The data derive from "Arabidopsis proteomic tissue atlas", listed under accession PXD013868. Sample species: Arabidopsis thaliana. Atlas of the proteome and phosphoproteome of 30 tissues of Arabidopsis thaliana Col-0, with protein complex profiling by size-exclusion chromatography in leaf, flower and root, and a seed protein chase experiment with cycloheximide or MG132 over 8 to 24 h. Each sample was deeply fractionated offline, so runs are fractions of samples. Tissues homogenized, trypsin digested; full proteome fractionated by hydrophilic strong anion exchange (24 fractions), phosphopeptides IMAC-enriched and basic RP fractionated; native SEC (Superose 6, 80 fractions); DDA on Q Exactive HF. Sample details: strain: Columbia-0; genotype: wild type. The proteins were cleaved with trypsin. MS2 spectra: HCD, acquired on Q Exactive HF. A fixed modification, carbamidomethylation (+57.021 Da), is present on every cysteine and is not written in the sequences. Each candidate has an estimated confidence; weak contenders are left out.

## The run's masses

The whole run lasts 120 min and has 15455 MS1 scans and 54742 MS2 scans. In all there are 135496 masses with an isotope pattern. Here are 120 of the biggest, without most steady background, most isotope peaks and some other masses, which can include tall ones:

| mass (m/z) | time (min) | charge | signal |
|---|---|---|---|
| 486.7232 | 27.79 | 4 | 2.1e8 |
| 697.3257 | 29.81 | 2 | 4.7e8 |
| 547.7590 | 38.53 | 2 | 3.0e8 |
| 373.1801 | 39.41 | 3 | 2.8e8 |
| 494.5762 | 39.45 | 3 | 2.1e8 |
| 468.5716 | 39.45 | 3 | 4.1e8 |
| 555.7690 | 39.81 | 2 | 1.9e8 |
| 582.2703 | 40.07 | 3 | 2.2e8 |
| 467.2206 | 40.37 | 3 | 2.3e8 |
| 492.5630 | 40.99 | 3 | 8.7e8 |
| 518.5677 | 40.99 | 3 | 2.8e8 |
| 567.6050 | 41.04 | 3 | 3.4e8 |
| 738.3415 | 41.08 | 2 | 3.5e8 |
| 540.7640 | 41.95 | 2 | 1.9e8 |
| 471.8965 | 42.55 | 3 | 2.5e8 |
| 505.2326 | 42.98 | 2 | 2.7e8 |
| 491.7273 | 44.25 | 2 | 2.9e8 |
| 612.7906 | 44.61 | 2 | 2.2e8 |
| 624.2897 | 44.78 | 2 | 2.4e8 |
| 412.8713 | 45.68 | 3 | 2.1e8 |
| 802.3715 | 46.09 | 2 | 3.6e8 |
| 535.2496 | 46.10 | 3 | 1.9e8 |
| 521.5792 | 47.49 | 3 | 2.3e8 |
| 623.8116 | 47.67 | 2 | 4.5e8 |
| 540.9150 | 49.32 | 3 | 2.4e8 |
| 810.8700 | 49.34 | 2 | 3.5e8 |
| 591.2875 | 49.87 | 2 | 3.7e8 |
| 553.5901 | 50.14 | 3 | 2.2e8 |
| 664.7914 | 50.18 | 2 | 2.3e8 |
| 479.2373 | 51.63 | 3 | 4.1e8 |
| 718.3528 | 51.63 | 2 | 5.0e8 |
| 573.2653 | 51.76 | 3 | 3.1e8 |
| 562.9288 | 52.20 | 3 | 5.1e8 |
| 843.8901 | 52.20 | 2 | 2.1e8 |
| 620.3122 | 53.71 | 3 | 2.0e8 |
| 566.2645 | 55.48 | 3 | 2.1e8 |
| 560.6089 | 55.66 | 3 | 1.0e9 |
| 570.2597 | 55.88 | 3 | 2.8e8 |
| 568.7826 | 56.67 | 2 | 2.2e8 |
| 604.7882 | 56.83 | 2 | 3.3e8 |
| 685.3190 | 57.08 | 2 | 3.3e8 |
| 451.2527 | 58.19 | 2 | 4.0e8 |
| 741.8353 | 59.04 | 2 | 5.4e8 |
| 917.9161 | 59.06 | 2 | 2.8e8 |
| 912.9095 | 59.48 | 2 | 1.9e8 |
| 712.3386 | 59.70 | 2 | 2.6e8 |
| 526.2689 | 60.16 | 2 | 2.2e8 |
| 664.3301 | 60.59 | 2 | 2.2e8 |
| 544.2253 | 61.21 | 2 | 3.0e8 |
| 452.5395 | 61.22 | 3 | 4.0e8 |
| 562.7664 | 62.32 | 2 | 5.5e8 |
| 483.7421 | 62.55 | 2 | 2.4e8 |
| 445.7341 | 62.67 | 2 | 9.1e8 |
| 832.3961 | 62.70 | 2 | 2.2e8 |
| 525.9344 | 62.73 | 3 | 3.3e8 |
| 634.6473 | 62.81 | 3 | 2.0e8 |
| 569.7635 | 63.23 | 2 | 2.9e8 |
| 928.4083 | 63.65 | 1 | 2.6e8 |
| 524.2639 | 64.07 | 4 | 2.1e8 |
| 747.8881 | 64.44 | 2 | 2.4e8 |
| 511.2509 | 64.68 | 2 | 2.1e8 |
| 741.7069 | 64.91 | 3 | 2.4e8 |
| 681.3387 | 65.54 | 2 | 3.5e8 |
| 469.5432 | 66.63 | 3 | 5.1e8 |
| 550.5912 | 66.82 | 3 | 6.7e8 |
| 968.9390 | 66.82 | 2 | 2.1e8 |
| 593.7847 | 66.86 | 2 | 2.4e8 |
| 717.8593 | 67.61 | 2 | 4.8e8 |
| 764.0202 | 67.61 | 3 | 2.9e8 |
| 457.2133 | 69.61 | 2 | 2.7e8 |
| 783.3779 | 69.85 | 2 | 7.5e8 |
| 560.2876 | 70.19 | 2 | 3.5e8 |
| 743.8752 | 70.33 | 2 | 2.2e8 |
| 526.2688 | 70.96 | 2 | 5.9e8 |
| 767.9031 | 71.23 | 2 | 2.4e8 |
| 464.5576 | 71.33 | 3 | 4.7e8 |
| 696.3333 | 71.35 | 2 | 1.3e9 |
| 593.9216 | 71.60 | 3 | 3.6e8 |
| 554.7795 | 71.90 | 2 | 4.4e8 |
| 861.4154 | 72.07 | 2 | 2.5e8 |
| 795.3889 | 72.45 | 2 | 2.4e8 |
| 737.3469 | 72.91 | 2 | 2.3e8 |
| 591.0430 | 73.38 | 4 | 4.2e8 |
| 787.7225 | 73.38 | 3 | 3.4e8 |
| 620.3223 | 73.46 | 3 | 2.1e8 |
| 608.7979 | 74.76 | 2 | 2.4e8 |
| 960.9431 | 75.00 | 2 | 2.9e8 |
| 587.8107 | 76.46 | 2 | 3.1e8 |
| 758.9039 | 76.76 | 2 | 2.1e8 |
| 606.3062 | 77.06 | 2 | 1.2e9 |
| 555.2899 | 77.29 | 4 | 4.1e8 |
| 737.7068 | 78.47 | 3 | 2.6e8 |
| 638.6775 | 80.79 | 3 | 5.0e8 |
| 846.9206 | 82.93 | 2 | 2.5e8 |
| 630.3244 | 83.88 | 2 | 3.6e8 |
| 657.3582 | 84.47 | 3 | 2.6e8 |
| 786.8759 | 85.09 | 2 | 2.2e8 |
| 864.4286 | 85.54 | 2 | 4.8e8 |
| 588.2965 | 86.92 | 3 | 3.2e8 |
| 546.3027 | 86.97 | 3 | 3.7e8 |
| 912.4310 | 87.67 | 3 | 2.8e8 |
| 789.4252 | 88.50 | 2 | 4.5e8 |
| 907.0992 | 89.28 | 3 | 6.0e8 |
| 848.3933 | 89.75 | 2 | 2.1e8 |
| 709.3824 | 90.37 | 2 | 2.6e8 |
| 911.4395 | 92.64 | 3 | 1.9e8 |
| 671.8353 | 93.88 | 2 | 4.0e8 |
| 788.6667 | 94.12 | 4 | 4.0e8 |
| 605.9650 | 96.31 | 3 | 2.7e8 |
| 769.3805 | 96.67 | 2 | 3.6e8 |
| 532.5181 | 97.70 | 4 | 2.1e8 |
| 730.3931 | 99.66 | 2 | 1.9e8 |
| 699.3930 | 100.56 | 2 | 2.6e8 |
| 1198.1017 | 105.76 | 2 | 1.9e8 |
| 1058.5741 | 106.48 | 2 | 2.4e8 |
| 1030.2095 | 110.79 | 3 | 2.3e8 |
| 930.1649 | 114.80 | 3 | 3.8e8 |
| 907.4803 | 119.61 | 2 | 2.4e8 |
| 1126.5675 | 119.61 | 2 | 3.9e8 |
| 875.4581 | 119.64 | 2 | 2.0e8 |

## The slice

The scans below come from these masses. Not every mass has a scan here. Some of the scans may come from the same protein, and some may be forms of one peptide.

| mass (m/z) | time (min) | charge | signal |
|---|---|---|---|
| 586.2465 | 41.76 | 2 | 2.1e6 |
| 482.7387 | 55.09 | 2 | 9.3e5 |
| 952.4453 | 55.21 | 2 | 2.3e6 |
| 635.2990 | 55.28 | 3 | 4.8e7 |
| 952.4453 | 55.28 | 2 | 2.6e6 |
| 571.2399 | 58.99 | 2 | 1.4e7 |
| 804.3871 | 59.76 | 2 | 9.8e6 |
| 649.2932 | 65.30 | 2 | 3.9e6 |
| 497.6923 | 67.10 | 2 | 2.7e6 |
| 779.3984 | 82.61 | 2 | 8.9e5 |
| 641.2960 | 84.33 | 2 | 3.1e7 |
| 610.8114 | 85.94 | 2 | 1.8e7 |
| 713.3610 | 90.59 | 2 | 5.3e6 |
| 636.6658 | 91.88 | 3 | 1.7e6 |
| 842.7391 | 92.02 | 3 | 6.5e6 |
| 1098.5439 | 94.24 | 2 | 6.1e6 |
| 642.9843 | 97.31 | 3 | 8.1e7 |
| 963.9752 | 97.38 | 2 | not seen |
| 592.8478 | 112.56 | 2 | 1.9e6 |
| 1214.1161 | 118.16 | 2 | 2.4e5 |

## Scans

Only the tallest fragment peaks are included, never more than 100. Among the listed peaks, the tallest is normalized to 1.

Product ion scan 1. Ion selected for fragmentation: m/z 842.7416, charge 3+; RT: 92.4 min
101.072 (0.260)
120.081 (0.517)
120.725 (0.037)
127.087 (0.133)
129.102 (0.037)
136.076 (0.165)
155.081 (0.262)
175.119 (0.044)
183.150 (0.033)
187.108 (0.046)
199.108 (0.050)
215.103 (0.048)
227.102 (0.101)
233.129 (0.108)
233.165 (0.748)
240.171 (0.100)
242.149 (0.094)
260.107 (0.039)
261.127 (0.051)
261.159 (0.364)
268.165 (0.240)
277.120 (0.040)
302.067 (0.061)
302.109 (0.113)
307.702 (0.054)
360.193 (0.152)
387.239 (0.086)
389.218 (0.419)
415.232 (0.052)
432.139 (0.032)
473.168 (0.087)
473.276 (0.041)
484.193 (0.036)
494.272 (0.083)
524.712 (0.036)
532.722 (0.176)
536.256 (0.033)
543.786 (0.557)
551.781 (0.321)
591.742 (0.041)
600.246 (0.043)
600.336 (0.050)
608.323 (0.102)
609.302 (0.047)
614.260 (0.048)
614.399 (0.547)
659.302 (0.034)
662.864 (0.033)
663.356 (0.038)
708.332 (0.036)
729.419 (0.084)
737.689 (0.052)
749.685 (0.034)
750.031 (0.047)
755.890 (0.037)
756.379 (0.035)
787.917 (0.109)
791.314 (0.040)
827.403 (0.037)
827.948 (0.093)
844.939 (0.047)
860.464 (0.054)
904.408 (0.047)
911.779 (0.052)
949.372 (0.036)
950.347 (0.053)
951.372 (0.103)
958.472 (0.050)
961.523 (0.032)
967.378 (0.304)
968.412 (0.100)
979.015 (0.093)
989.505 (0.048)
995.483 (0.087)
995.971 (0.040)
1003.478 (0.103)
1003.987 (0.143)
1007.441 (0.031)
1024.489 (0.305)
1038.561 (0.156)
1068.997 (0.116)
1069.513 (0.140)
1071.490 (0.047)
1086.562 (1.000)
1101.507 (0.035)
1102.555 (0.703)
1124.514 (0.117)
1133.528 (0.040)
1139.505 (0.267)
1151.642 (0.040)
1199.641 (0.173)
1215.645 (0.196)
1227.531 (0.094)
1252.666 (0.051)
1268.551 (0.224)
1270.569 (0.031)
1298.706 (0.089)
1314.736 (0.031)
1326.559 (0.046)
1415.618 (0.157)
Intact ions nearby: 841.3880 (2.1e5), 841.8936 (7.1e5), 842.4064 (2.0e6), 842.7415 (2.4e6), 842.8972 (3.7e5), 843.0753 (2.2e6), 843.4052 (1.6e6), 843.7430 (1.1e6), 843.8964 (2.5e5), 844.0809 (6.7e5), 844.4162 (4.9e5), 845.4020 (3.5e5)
Leading candidate: FLQM[+15.9949]SDDNPYVIPEMDPTLRK via the M+1 peak (confidence 98%)
Ions assigned: 101.072 = immonium Q | 120.081 = immonium F | 129.102 = y1-H2O | 136.076 = immonium Y | 199.108 = internal-PT | 227.102 = internal-PE | 233.165 = a2 | 242.149 = internal-LQ | 261.159 = b2 | 307.702 = y5++ | 360.193 = internal-PYV | 389.218 = b3 | 473.168 = internal-PEMD | 473.276 = internal-PYVI | 536.256 = b4 | 543.786 = y9++ | 600.336 = y10++ | 614.399 = y5 | 729.419 = y6 | 827.948 = y14-H2O++ | 860.464 = y7 | 949.372 = b8-H2O | 950.347 = b8-NH3 | 967.378 = b8 | 989.505 = y8 | 995.483 = y17++ | 1068.997 = y18++ | 1086.562 = y9 | 1124.514 = y19-NH3++ | 1199.641 = y10 | 1298.706 = y11 | 1326.559 = b11

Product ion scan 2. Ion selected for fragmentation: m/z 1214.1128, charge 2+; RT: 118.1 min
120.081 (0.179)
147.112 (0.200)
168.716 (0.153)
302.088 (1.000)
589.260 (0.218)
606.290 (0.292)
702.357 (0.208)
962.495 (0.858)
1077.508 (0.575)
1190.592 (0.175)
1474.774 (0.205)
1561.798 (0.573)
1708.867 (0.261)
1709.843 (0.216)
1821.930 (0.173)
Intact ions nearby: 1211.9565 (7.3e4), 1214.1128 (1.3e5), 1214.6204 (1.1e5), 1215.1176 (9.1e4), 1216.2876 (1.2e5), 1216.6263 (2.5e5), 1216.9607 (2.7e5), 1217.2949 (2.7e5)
Leading candidate: SFGSNIIFSNGLLDPW[+31.9898]SGGSVLK (confidence 35%) / anything else (confidence 65%)
Ions assigned: 120.081 = immonium F | 147.112 = y1 | 589.260 = b6-NH3 | 606.290 = b6 | 702.357 = b7-NH3 | 962.495 = y9 | 1077.508 = y10 | 1190.592 = y11 | 1474.774 = y14 | 1561.798 = y15 | 1708.867 = y16 | 1821.930 = y17

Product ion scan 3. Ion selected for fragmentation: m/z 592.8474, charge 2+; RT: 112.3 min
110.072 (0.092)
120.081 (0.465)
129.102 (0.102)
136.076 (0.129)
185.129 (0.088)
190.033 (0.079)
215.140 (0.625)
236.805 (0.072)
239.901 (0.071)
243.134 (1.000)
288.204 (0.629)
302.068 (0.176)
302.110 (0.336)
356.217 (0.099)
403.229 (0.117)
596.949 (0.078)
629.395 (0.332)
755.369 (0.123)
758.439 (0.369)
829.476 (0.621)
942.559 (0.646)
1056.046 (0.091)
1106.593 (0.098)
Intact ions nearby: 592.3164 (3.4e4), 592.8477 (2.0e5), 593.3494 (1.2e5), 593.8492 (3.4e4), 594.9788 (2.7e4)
Leading candidate: LEIAELLDLR (confidence 99%)
Ions assigned: 185.129 = internal-IA | 215.140 = a2 | 243.134 = b2 | 288.204 = y2 | 356.217 = b3 | 403.229 = y3 | 629.395 = y5 | 758.439 = y6 | 829.476 = y7 | 942.559 = y8

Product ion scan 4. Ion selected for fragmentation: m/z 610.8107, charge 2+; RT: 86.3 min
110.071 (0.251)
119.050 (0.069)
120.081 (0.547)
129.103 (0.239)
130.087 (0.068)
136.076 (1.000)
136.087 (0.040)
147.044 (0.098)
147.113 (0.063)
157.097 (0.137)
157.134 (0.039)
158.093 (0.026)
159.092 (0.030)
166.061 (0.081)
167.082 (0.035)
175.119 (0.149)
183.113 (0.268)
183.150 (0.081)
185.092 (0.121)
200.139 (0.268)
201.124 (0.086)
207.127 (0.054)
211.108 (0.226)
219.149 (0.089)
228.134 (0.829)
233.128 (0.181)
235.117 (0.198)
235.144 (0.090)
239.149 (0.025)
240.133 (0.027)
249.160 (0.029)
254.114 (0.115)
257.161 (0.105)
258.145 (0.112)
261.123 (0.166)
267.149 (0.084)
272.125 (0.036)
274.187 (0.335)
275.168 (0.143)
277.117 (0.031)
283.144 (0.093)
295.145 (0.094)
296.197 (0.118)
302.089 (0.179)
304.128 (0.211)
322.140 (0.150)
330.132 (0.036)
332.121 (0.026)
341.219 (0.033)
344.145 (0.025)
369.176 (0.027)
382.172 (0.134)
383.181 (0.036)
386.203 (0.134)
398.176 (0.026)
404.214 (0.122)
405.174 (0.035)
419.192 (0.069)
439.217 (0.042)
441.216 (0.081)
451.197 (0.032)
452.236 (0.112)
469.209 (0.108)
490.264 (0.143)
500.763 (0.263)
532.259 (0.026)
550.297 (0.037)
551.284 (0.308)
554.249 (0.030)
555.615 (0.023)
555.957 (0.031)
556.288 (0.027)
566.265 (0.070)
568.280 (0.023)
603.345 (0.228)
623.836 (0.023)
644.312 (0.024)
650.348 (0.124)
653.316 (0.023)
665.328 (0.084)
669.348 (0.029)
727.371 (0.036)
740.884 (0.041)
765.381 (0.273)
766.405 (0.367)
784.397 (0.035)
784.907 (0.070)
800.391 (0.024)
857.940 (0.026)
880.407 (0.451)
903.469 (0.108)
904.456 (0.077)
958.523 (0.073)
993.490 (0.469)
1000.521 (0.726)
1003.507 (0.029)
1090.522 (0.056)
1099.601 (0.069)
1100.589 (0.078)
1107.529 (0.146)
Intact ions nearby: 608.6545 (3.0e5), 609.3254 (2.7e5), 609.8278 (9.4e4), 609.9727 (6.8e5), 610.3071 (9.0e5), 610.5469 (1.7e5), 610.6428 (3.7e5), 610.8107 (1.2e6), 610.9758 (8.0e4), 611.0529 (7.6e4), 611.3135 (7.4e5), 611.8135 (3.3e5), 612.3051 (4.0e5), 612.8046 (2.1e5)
Leading candidate: LNLDDVFEQK (confidence 99%)
Ions assigned: 120.081 = immonium F | 129.103 = y1-H2O | 130.087 = y1-NH3 | 147.113 = y1 | 200.139 = a2 | 211.108 = b2-NH3 | 228.134 = b2 | 257.161 = y2-H2O | 258.145 = y2-NH3 | 330.132 = internal-DDV | 341.219 = b3 | 344.145 = internal-LDD | 386.203 = y3-H2O | 404.214 = y3 | 405.174 = internal-FEQ | 439.217 = b4-NH3 | 551.284 = y4 | 554.249 = b5-NH3 | 650.348 = y5 | 653.316 = b6-NH3 | 765.381 = y6 | 800.391 = b7-NH3 | 880.407 = y7 | 993.490 = y8 | 1107.529 = y9

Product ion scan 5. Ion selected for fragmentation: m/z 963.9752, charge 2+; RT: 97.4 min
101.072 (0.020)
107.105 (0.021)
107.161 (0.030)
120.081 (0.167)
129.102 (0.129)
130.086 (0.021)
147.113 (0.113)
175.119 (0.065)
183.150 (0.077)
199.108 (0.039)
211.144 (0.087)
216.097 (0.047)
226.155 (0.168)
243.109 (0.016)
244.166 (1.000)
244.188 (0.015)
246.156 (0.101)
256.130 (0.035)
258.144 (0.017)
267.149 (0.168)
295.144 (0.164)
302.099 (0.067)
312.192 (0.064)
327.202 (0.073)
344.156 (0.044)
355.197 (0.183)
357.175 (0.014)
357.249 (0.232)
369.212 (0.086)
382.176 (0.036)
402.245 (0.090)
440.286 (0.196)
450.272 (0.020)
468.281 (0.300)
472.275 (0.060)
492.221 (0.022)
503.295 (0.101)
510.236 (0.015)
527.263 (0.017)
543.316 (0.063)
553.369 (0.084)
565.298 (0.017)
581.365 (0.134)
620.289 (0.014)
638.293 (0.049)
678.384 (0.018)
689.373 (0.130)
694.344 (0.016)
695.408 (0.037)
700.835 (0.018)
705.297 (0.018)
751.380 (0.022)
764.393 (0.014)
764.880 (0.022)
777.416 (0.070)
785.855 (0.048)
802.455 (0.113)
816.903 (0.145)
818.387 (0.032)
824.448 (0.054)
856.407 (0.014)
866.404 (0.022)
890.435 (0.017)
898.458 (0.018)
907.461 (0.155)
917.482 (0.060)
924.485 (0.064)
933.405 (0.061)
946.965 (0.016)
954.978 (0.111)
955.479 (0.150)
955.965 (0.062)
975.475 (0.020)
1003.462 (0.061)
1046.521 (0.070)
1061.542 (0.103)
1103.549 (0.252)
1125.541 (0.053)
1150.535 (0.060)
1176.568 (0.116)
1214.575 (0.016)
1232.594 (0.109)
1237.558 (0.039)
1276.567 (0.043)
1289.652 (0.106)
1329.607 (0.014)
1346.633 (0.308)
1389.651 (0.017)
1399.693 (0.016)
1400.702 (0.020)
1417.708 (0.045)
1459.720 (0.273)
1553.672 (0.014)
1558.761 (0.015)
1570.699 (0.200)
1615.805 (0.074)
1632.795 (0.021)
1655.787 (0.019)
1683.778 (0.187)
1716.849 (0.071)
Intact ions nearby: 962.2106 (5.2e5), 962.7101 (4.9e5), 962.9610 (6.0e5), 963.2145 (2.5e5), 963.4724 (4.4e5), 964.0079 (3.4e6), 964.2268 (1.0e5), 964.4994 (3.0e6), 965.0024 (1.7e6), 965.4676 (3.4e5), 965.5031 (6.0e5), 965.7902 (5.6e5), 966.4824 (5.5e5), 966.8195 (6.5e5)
Leading candidate: FFSQQLDHFSFADLPK (confidence 99%)
Ions assigned: 101.072 = immonium Q | 120.081 = immonium F | 129.102 = y1-H2O | 130.086 = y1-NH3 | 147.113 = y1 | 216.097 = internal-SQ | 226.155 = y2-H2O | 244.166 = y2 | 267.149 = a2 | 295.144 = b2 | 344.156 = internal-SQQ | 357.175 = internal-QLD | 357.249 = y3 | 382.176 = b3 | 472.275 = y4 | 492.221 = b4-H2O | 510.236 = b4 | 543.316 = y5 | 620.289 = b5-H2O | 638.293 = b5 | 751.380 = b6 | 764.880 = y13-NH3++ | 777.416 = y7 | 785.855 = b13++ | 816.903 = y14++ | 866.404 = b7 | 890.435 = y15++ | 907.461 = y8-NH3 | 924.485 = y8 | 1003.462 = b8 | 1061.542 = y9 | 1150.535 = b9 | 1176.568 = y10 | 1237.558 = b10 | 1289.652 = y11 | 1399.693 = y12-H2O | 1400.702 = y12-H2O M+1 | 1417.708 = y12 | 1553.672 = b13-NH3 | 1570.699 = b13 | 1632.795 = y14 | 1655.787 = a14 | 1683.778 = b14
Likely co-fragmented peptide: LPTGVINEGEDIWTGVAR, 2+, precursor 964.00. Ions: 175.119 = y1 | 211.144 = b2 | 246.156 = y2 | 312.192 = b3 | 369.212 = b4 | 402.245 = y4 | 468.281 = b5 | 503.295 = y5 | 581.365 = b6 | 689.373 = y6 | 695.408 = b7 | 802.455 = y7 | 824.448 = b8 | 917.482 = y8 | 1046.521 = y9 | 1103.549 = y10 | 1125.541 = b11 | 1232.594 = y11 | 1346.633 = y12 | 1459.720 = y13 | 1615.805 = y15 | 1716.849 = y16

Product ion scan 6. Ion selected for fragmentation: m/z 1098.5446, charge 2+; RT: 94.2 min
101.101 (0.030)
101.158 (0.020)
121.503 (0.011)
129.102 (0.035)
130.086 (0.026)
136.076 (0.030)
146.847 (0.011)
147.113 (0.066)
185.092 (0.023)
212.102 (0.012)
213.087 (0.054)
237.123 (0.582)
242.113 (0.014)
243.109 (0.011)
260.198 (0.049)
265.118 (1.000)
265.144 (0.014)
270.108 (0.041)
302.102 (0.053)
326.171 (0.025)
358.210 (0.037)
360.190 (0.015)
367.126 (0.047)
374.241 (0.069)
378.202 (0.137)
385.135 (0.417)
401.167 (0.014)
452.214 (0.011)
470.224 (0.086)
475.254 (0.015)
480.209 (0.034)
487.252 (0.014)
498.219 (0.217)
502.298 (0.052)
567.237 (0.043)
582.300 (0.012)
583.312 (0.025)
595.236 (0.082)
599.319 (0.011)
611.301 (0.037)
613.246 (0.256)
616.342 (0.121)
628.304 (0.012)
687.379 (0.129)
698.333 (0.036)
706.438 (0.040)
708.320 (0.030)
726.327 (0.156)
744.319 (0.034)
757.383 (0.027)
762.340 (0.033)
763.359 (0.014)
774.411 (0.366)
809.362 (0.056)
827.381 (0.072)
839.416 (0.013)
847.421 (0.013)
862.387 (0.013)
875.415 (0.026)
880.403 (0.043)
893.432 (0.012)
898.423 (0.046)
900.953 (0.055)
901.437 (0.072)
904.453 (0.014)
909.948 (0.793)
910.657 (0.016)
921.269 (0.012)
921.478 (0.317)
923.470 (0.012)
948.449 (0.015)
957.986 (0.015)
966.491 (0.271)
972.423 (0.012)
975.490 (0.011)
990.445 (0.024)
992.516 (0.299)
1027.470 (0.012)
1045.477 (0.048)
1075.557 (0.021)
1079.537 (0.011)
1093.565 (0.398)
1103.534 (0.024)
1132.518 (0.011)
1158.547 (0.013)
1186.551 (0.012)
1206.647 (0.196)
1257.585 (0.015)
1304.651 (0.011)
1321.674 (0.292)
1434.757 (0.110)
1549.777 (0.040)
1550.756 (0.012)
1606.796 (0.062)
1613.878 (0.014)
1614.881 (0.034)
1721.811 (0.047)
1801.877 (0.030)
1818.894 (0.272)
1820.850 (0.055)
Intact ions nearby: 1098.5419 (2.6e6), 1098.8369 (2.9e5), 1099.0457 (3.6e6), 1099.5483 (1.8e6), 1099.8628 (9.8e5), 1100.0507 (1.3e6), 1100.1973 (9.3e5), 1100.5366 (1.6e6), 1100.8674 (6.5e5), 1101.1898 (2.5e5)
Leading candidate: TYLPDGDIDLTAFSANQNLK (confidence 99%)
Ions assigned: 129.102 = y1-H2O | 130.086 = y1-NH3 | 136.076 = immonium Y | 147.113 = y1 | 185.092 = internal-PD-CO | 213.087 = internal-PD | 237.123 = a2 | 243.109 = internal-NQ | 260.198 = y2 | 265.118 = b2 | 270.108 = internal-PDG | 326.171 = internal-LPD | 360.190 = b3-H2O | 374.241 = y3 | 378.202 = b3 | 385.135 = internal-PDGD | 401.167 = internal-DGDI | 475.254 = b4 | 498.219 = internal-PDGDI | 502.298 = y4 | 599.319 = y5-NH3 | 613.246 = internal-PDGDID | 616.342 = y5 | 687.379 = y6 | 744.319 = b7-H2O | 757.383 = y7-NH3 | 774.411 = y7 | 847.421 = a8 | 875.415 = b8 | 901.437 = y17-NH3++ | 904.453 = y8-NH3 | 909.948 = y17++ | 921.478 = y8 | 966.491 = y18++ | 972.423 = b9-H2O | 975.490 = y9-NH3 | 990.445 = b9 | 992.516 = y9 | 1075.557 = y10-H2O | 1093.565 = y10 | 1103.534 = b10 | 1206.647 = y11 | 1304.651 = y12-NH3 | 1321.674 = y12 | 1434.757 = y13 | 1549.777 = y14 | 1606.796 = y15 | 1818.894 = y17

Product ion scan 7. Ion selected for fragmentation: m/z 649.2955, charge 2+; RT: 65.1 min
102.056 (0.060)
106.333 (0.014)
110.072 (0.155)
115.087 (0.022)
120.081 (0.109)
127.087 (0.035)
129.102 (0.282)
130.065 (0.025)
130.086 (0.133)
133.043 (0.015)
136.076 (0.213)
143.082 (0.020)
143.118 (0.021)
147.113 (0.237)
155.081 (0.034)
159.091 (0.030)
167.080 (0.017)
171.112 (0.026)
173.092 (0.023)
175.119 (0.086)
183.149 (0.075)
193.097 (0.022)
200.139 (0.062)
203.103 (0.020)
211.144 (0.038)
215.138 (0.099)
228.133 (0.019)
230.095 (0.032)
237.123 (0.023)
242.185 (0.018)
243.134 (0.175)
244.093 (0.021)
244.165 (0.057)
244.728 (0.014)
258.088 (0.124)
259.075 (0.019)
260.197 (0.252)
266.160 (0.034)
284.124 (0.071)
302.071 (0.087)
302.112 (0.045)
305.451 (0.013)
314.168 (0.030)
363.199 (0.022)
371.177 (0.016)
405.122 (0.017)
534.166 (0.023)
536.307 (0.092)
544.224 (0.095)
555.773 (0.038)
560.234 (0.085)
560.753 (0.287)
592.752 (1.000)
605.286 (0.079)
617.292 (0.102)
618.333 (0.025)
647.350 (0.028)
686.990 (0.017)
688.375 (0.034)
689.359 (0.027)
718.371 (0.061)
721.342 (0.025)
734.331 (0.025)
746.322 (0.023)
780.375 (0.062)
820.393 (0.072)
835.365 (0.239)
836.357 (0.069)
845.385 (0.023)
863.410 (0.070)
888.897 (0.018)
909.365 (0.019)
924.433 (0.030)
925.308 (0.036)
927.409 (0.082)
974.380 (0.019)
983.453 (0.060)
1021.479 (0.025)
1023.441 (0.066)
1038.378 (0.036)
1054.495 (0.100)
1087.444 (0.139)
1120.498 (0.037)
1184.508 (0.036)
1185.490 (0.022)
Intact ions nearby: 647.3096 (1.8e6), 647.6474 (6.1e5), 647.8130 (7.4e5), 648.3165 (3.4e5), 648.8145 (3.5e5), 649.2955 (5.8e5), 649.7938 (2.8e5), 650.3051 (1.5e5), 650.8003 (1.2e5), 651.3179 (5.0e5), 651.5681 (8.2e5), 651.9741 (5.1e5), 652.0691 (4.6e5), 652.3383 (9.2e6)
Leading candidate: IPCM[+15.9949]EDFELK (confidence 99%)
Ions assigned: 102.056 = immonium E | 120.081 = immonium F | 129.102 = y1-H2O | 130.086 = y1-NH3 | 133.043 = immonium C(cam) | 147.113 = y1 | 183.149 = a2 | 211.144 = b2 | 242.185 = y2-H2O | 260.197 = y2 | 371.177 = b3 | 534.166 = internal-PCM[+15.9949]E | 536.307 = y4 | 544.224 = y8++ | 560.753 = y9-CH4SO++ | 592.752 = y9++ | 617.292 = precursor-CH4SO++ | 780.375 = y6 | 863.410 = y7-CH4SO | 927.409 = y7 | 1023.441 = y8-CH4SO | 1038.378 = b8 | 1087.444 = y8 | 1120.498 = y9-CH4SO | 1184.508 = y9

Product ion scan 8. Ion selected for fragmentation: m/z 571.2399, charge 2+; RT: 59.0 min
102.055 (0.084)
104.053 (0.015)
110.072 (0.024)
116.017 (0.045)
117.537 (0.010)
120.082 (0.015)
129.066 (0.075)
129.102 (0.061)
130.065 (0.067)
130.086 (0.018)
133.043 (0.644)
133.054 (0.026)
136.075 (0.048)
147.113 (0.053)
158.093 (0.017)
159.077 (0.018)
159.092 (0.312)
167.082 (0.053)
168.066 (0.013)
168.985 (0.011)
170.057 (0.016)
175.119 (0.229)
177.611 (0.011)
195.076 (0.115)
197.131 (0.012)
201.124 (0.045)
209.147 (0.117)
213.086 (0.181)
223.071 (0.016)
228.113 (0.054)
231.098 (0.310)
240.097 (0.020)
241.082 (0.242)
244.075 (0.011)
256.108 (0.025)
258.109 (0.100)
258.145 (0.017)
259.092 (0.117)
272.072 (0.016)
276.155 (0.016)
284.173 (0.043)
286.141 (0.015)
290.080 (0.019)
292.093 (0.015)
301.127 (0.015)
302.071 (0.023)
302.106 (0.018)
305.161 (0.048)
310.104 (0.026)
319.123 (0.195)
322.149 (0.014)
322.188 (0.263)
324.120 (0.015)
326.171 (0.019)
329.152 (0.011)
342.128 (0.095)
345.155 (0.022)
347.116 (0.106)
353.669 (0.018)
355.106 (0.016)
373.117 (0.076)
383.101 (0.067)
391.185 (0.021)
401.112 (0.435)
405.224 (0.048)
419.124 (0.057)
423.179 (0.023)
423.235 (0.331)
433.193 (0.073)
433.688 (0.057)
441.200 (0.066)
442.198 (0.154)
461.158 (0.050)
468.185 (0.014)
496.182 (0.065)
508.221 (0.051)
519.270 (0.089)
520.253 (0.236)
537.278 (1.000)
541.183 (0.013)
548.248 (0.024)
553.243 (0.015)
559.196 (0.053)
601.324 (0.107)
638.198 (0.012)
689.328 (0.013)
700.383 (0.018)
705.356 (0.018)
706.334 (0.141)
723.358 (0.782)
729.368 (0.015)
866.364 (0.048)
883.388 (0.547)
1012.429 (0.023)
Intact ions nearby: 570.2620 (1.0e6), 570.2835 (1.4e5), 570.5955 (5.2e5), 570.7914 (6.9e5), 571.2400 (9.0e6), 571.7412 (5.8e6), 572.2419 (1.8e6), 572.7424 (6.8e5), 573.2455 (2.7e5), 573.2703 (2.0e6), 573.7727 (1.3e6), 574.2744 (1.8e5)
Leading candidate: EECWNTFR (confidence 99%)
Ions assigned: 102.055 = a1 | 120.082 = immonium F | 133.043 = immonium C(cam) | 158.093 = y1-NH3 | 159.092 = immonium W | 175.119 = y1 | 231.098 = a2 | 241.082 = b2-H2O | 259.092 = b2 | 272.072 = internal-EC-H2O | 290.080 = internal-EC | 301.127 = internal-WN | 305.161 = y2-NH3 | 319.123 = internal-CW-CO | 322.188 = y2 | 347.116 = internal-CW | 353.669 = y5-NH3++ | 401.112 = b3-H2O | 405.224 = y3-H2O | 419.124 = b3 | 423.235 = y3 | 433.193 = y6-H2O++ | 433.688 = y6-NH3++ | 442.198 = y6++ | 461.158 = internal-CWN | 519.270 = y4-H2O | 520.253 = y4-NH3 | 537.278 = y4 | 706.334 = y5-NH3 | 723.358 = y5 | 866.364 = y6-NH3 | 883.388 = y6 | 1012.429 = y7

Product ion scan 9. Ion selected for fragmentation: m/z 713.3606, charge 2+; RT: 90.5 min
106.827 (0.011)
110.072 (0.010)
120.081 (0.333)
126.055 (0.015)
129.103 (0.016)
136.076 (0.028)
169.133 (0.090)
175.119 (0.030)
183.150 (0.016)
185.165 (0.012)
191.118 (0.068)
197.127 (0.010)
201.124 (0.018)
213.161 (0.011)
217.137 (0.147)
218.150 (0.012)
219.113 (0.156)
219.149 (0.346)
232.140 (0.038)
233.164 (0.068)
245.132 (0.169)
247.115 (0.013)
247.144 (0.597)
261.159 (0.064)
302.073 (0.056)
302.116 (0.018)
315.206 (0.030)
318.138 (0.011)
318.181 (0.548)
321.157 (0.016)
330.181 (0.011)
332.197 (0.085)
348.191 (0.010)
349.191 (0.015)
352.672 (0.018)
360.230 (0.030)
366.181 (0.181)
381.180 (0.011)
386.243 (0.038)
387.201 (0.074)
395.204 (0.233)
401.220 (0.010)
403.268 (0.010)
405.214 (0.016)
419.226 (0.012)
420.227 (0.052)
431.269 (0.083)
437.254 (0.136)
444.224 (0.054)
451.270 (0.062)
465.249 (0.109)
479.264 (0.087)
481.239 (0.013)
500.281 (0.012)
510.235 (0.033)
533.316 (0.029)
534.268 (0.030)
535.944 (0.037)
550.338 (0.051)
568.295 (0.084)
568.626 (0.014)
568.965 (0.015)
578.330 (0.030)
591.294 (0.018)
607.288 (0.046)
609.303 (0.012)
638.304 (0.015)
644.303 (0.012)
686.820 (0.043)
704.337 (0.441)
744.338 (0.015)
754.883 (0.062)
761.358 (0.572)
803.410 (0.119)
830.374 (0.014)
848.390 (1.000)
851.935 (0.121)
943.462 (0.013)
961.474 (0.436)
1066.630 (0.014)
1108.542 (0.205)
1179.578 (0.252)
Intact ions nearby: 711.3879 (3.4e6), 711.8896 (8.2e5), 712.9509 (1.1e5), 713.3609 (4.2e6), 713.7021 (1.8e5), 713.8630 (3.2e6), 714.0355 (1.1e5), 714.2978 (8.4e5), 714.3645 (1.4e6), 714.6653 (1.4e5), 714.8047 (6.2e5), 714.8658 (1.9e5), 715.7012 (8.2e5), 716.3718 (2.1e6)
Leading candidate: VFAFLSGPPDYGR (confidence 99%)
Ions assigned: 120.081 = immonium F | 136.076 = immonium Y | 175.119 = y1 | 191.118 = internal-FA-CO | 201.124 = internal-LS | 219.113 = internal-FA | 219.149 = a2 | 232.140 = y2 | 233.164 = internal-FL-CO | 247.144 = b2 | 261.159 = internal-FL | 318.181 = b3 | 330.181 = internal-FLS-H2O | 332.197 = internal-AFL | 348.191 = internal-FLS | 352.672 = y6++ | 366.181 = internal-FAF | 381.180 = y7++ | 395.204 = y3 | 405.214 = internal-FLSG | 419.226 = internal-AFLS | 437.254 = a4 | 465.249 = b4 | 479.264 = internal-FAFL | 481.239 = y9++ | 510.235 = y4 | 550.338 = a5 | 578.330 = b5 | 607.288 = y5 | 704.337 = y6 | 744.338 = y7-NH3 | 761.358 = y7 | 830.374 = y8-H2O | 848.390 = y8 | 943.462 = y9-H2O | 961.474 = y9 | 1108.542 = y10 | 1179.578 = y11

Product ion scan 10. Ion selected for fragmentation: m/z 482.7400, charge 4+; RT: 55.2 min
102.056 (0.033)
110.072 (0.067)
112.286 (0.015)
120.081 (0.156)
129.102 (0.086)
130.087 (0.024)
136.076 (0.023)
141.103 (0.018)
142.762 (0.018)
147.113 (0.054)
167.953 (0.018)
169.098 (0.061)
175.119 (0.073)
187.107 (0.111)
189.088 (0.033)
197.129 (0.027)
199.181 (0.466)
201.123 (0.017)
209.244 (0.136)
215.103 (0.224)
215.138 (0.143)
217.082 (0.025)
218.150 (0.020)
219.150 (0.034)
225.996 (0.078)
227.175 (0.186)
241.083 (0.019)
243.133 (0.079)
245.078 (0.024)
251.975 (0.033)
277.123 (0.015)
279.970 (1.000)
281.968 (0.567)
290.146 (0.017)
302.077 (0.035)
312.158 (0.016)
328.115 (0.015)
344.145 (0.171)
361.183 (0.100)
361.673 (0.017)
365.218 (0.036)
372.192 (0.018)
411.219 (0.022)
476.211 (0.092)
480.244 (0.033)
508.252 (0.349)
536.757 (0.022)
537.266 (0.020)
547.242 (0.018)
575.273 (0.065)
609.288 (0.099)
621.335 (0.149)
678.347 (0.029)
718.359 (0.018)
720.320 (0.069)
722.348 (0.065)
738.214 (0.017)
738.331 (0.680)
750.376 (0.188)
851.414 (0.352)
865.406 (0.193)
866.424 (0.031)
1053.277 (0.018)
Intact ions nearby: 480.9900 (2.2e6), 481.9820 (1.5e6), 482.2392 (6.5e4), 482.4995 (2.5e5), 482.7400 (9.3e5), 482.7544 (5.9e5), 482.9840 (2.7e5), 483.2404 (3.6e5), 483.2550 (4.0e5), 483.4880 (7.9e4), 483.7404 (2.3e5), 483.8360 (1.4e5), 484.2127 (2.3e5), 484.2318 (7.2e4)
Leading candidate: no peptide assigned
Seems to contain ions of: ILEEDFAK, 2+, precursor 482.75. Ions: 147.113 = y1 | 218.150 = y2 | 227.175 = b2 | 365.218 = y3 | 480.244 = y4 | 609.288 = y5 | 738.331 = y6 | 851.414 = y7

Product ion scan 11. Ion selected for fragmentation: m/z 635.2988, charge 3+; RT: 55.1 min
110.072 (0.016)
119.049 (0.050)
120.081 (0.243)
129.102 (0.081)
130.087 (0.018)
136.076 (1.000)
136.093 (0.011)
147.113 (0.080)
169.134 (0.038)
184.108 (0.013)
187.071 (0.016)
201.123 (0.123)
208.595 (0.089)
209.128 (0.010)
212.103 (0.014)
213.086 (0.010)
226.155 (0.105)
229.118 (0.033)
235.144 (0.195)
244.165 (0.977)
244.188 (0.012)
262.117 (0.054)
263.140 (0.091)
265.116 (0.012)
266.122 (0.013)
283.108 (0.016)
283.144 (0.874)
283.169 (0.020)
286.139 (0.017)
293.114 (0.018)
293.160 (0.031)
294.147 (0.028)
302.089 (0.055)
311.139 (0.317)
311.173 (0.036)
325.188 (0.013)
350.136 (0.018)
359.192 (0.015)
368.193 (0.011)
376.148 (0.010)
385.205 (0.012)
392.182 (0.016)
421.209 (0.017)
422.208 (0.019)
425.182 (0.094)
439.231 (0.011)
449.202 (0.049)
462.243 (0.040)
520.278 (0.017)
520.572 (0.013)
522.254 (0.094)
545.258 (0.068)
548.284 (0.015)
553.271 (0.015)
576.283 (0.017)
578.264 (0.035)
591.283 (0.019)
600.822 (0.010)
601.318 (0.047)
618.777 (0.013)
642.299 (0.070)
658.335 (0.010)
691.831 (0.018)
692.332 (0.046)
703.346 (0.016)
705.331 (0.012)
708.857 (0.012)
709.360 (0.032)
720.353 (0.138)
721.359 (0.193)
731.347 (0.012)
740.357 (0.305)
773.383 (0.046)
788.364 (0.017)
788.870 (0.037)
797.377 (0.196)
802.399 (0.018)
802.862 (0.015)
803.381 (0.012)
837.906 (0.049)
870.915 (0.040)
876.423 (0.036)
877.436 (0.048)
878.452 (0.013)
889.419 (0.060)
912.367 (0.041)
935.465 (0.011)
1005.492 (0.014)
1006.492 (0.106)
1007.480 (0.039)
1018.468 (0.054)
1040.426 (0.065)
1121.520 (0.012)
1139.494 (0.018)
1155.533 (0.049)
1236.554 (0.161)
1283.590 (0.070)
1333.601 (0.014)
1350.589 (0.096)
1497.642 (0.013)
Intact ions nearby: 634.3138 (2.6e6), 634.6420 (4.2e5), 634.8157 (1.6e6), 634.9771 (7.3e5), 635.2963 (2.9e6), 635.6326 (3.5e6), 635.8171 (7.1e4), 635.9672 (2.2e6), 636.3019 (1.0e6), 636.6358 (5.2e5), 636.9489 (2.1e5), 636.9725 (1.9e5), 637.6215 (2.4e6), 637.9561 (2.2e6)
Leading candidate: YFNPVGAHESGSIGEDPK (confidence 99%)
Ions assigned: 110.072 = immonium H | 120.081 = immonium F | 129.102 = y1-H2O | 130.087 = y1-NH3 | 136.076 = immonium Y | 147.113 = y1 | 184.108 = internal-NP-CO | 187.071 = internal-GE | 201.123 = internal-SI | 212.103 = internal-NP | 213.086 = internal-DP | 226.155 = y2-H2O | 244.165 = y2 | 262.117 = internal-FN | 266.122 = internal-GAH | 283.144 = a2 | 311.139 = b2 | 311.173 = internal-NPV | 325.188 = internal-PVGA | 359.192 = y3 | 368.193 = internal-NPVG | 425.182 = b3 | 462.243 = internal-PVGAH | 545.258 = y5 | 578.264 = y11++ | 642.299 = y13++ | 658.335 = y6 | 691.831 = y14++ | 731.347 = b7-H2O | 740.357 = y15++ | 788.364 = y16-H2O++ | 788.870 = y16-NH3++ | 797.377 = y16++ | 802.399 = y8 | 870.915 = y17++ | 889.419 = y9 | 1018.468 = y10 | 1155.533 = y11 | 1283.590 = y13
Likely co-fragmented peptide: VYEGVPTPYDK, 2+, precursor 634.31. Ions: 263.140 = b2 | 392.182 = b3 | 449.202 = b4 | 522.254 = y4 | 720.353 = y6 | 1005.492 = y9 | 1006.492 = b9 | 1121.520 = b10

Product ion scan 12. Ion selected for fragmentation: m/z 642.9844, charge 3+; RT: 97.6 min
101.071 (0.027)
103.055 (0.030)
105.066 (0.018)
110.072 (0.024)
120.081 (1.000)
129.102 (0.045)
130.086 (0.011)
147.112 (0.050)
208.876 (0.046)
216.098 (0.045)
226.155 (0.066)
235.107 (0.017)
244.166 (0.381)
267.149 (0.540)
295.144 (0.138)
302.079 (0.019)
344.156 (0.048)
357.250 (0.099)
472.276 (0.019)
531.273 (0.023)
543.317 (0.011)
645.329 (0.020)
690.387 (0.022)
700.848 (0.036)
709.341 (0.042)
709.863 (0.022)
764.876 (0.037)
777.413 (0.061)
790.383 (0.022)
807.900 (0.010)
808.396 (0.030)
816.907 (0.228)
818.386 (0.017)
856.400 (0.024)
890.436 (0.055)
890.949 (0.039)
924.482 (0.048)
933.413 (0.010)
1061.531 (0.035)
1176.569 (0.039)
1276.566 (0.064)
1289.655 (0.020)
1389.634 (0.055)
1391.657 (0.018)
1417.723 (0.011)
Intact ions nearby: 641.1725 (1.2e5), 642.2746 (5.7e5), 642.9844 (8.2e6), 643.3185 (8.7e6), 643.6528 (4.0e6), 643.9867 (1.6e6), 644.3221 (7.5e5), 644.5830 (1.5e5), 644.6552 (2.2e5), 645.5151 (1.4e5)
Same neutral mass as scan 5, in a different charge state and at about the same time. Recurring here: that scan's y7, y8, y9, y10, y11, y12, y14++ and y15++.
Leading candidate: FFSQQLDHFSFADLPK (confidence 99%)
Ions assigned: 101.071 = immonium Q | 110.072 = immonium H | 120.081 = immonium F | 129.102 = y1-H2O | 130.086 = y1-NH3 | 147.112 = y1 | 216.098 = internal-SQ | 226.155 = y2-H2O | 235.107 = internal-FS | 244.166 = y2 | 267.149 = a2 | 295.144 = b2 | 344.156 = internal-SQQ | 357.250 = y3 | 472.276 = y4 | 531.273 = y9++ | 543.317 = y5 | 645.329 = y11++ | 690.387 = y6 | 700.848 = y12-NH3++ | 764.876 = y13-NH3++ | 777.413 = y7 | 807.900 = y14-H2O++ | 808.396 = y14-NH3++ | 816.907 = y14++ | 890.436 = y15++ | 924.482 = y8 | 1061.531 = y9 | 1176.569 = y10 | 1289.655 = y11 | 1417.723 = y12

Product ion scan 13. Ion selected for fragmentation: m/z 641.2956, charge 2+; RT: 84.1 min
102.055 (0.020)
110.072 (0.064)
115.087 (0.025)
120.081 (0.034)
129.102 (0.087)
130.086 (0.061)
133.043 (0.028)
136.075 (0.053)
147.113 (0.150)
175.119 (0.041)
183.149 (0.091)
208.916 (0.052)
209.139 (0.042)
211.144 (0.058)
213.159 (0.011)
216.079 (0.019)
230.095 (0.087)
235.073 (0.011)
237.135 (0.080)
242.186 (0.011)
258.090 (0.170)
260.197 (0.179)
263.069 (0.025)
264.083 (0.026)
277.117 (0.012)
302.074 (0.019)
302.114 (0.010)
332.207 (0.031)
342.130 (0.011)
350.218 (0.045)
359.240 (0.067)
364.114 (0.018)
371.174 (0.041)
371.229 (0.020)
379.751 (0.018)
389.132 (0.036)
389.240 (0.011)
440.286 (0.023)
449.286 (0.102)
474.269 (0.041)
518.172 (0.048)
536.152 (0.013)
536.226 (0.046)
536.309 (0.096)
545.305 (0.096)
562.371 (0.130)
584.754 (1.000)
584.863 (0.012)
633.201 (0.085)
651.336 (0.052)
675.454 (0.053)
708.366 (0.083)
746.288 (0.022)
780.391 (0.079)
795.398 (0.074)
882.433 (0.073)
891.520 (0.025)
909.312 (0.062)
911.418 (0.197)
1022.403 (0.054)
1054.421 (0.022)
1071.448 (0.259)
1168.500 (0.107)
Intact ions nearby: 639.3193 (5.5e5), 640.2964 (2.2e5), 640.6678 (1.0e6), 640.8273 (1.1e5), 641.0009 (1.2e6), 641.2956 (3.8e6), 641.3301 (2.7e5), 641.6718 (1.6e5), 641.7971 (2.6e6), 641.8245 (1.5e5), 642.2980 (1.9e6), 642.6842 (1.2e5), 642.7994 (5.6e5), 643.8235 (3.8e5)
Against scan 7, the neutral mass is about 16.00 Da lighter. Shared peaks include scan 7's b2, b3, y1, y2 and y4. Moved by the same mass, divided by the ion's charge: that scan's y7 to 911.418, y8 to 1071.448, y8++ to 536.226, y9 to 1168.500, y9++ to 584.754.
Leading candidate: IPCMEDFELK (confidence 99%)
Ions assigned: 102.055 = immonium E | 120.081 = immonium F | 129.102 = y1-H2O | 130.086 = y1-NH3 | 133.043 = immonium C(cam) | 147.113 = y1 | 183.149 = a2 | 211.144 = b2 | 230.095 = internal-PC-CO | 242.186 = y2-H2O | 258.090 = internal-PC | 260.197 = y2 | 277.117 = internal-FE | 371.174 = b3 | 371.229 = y3-H2O | 389.132 = internal-PCM | 389.240 = y3 | 518.172 = internal-PCME | 536.152 = internal-CMED | 536.226 = y8++ | 536.309 = y4 | 584.754 = y9++ | 633.201 = internal-PCMED | 651.336 = y5 | 746.288 = b6 | 911.418 = y7 | 1022.403 = b8 | 1054.421 = y8-NH3 | 1071.448 = y8 | 1168.500 = y9

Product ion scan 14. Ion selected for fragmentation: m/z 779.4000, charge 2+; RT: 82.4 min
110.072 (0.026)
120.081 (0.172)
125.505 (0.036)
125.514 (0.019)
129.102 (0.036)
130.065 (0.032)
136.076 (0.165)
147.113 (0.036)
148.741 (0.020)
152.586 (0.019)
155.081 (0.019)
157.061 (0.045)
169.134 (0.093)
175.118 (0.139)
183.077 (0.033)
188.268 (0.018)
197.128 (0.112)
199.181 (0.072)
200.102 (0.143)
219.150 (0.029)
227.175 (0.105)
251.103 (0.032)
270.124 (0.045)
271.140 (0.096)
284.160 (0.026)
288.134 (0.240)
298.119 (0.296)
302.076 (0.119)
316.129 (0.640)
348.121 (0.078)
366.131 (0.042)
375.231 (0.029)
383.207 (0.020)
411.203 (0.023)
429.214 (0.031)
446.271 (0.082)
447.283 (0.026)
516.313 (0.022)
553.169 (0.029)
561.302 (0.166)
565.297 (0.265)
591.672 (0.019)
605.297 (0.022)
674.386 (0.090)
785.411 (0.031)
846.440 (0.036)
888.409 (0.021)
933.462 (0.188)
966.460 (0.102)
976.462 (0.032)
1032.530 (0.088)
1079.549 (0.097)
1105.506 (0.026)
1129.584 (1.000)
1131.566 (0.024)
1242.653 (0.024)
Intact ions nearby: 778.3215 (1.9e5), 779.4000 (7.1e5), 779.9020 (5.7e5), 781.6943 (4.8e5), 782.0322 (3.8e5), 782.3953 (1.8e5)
Leading candidate: EWIPVSSNEIIDR (confidence 99%)
Ions assigned: 169.134 = internal-PV-CO | 175.118 = y1 | 197.128 = internal-PV | 199.181 = internal-II-CO | 227.175 = internal-II | 284.160 = internal-PVS | 288.134 = a2 | 298.119 = b2-H2O | 316.129 = b2 | 411.203 = b3-H2O | 429.214 = b3 | 516.313 = y4 | 565.297 = y10++ | 846.440 = y7 | 933.462 = y8 | 1032.530 = y9 | 1129.584 = y10

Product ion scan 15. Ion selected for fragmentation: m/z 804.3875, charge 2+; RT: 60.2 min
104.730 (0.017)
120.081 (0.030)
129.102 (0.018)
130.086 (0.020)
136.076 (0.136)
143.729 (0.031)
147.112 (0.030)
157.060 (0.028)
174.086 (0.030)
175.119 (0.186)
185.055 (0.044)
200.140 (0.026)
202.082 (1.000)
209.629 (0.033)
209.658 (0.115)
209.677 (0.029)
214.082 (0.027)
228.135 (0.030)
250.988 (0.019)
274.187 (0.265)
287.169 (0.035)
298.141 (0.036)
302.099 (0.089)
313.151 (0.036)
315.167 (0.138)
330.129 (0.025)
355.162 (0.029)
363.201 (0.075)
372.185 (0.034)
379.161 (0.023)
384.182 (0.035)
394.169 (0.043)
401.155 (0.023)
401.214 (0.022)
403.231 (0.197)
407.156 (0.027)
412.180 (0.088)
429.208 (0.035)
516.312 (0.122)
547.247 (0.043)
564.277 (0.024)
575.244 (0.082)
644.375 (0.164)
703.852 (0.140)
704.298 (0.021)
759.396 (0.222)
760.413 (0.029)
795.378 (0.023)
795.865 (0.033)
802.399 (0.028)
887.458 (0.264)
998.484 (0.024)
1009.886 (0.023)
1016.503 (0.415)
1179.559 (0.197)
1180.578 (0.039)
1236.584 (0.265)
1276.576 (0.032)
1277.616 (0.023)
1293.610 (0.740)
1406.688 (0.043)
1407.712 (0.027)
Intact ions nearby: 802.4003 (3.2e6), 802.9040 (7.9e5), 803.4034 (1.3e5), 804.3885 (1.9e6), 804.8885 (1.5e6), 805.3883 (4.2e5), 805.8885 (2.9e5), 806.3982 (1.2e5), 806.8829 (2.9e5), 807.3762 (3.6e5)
Leading candidate: SNLGGYEQDQLEVR (confidence 99%)
Ions assigned: 136.076 = immonium Y | 174.086 = a2 | 175.119 = y1 | 185.055 = b2-NH3 | 200.140 = internal-NL-CO | 202.082 = b2 | 228.135 = internal-NL | 274.187 = y2 | 287.169 = a3 | 298.141 = b3-NH3 | 315.167 = b3 | 355.162 = b4-NH3 | 372.185 = b4 | 401.214 = a5 | 403.231 = y3 | 407.156 = internal-GGYE | 412.180 = b5-NH3 | 429.208 = b5 | 516.312 = y4 | 575.244 = b6-NH3 | 644.375 = y5 | 703.852 = y12++ | 704.298 = b7-NH3 | 759.396 = y6 | 795.378 = precursor-H2O++ | 795.865 = precursor-NH3++ | 887.458 = y7 | 998.484 = y8-H2O | 1016.503 = y8 | 1179.559 = y9 | 1236.584 = y10 | 1276.576 = y11-NH3 | 1293.610 = y11 | 1406.688 = y12

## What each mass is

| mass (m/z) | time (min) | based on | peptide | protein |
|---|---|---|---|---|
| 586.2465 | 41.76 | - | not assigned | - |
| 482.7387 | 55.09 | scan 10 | not assigned | - |
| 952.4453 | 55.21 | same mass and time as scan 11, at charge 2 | YFNPVGAHESGSIGEDPK | UGE1 |
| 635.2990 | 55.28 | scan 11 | YFNPVGAHESGSIGEDPK | UGE1 |
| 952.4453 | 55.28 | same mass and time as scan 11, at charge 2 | YFNPVGAHESGSIGEDPK | UGE1 |
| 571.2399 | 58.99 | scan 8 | EECWNTFR | 2-oxoglutarate dehydrogenase, mitochondrial (A0A7G2FPY4) |
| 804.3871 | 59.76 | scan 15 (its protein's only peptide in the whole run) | SNLGGYEQDQLEVR | Uncharacterized protein (A0A5S9WTA8) (rests on one peptide) |
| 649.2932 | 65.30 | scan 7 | IPCM[+15.9949]EDFELK | UGE1 |
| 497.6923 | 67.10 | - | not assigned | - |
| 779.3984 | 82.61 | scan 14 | EWIPVSSNEIIDR | F15G16.80 |
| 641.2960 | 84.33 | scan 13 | IPCMEDFELK | UGE1 |
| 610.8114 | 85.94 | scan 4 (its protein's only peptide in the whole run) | LNLDDVFEQK | HIR3 (rests on one peptide) |
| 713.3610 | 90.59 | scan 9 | VFAFLSGPPDYGR | SEC23D |
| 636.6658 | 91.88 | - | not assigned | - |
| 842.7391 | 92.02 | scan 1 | FLQM[+15.9949]SDDNPYVIPEMDPTLRK via the M+1 peak | 2-oxoglutarate dehydrogenase, mitochondrial (A0A7G2FPY4) |
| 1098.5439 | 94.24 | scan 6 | TYLPDGDIDLTAFSANQNLK | F15G16.80 |
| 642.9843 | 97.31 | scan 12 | FFSQQLDHFSFADLPK | 2-oxoglutarate dehydrogenase, mitochondrial (A0A7G2FPY4) |
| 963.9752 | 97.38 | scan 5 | FFSQQLDHFSFADLPK | 2-oxoglutarate dehydrogenase, mitochondrial (A0A7G2FPY4) |
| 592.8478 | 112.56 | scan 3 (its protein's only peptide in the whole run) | LEIAELLDLR | 3'-5' exonuclease domain-containing protein (A0A178VLT6) (rests on one peptide) |
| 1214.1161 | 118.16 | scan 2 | SFGSNIIFSNGLLDPW[+31.9898]SGGSVLK (only a guess) | 2-oxoglutarate dehydrogenase, mitochondrial (A0A7G2FPY4), if the peptide is right |

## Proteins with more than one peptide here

- Scans 1, 5, 8 and 12: 3 peptides of 2-oxoglutarate dehydrogenase, mitochondrial (AT9943_LOCUS23167, A0A7G2FPY4). These scans cover residues 787-807, 1044-1059 and 1381-1388 of its 1497 residues. Scan 2 may belong here too.
- Scans 6 and 14: 2 peptides of Uncharacterized protein F15G16.80 (F15G16.80, Q9M369). These scans cover residues 93-112 and 856-868 of its 1388 residues.
- Scans 7, 11 and 13: 2 peptides of Bifunctional UDP-glucose 4-epimerase and UDP-xylose 4-epimerase 1 (UGE1, Q42605). These scans cover residues 144-153 and 186-203 of its 351 residues.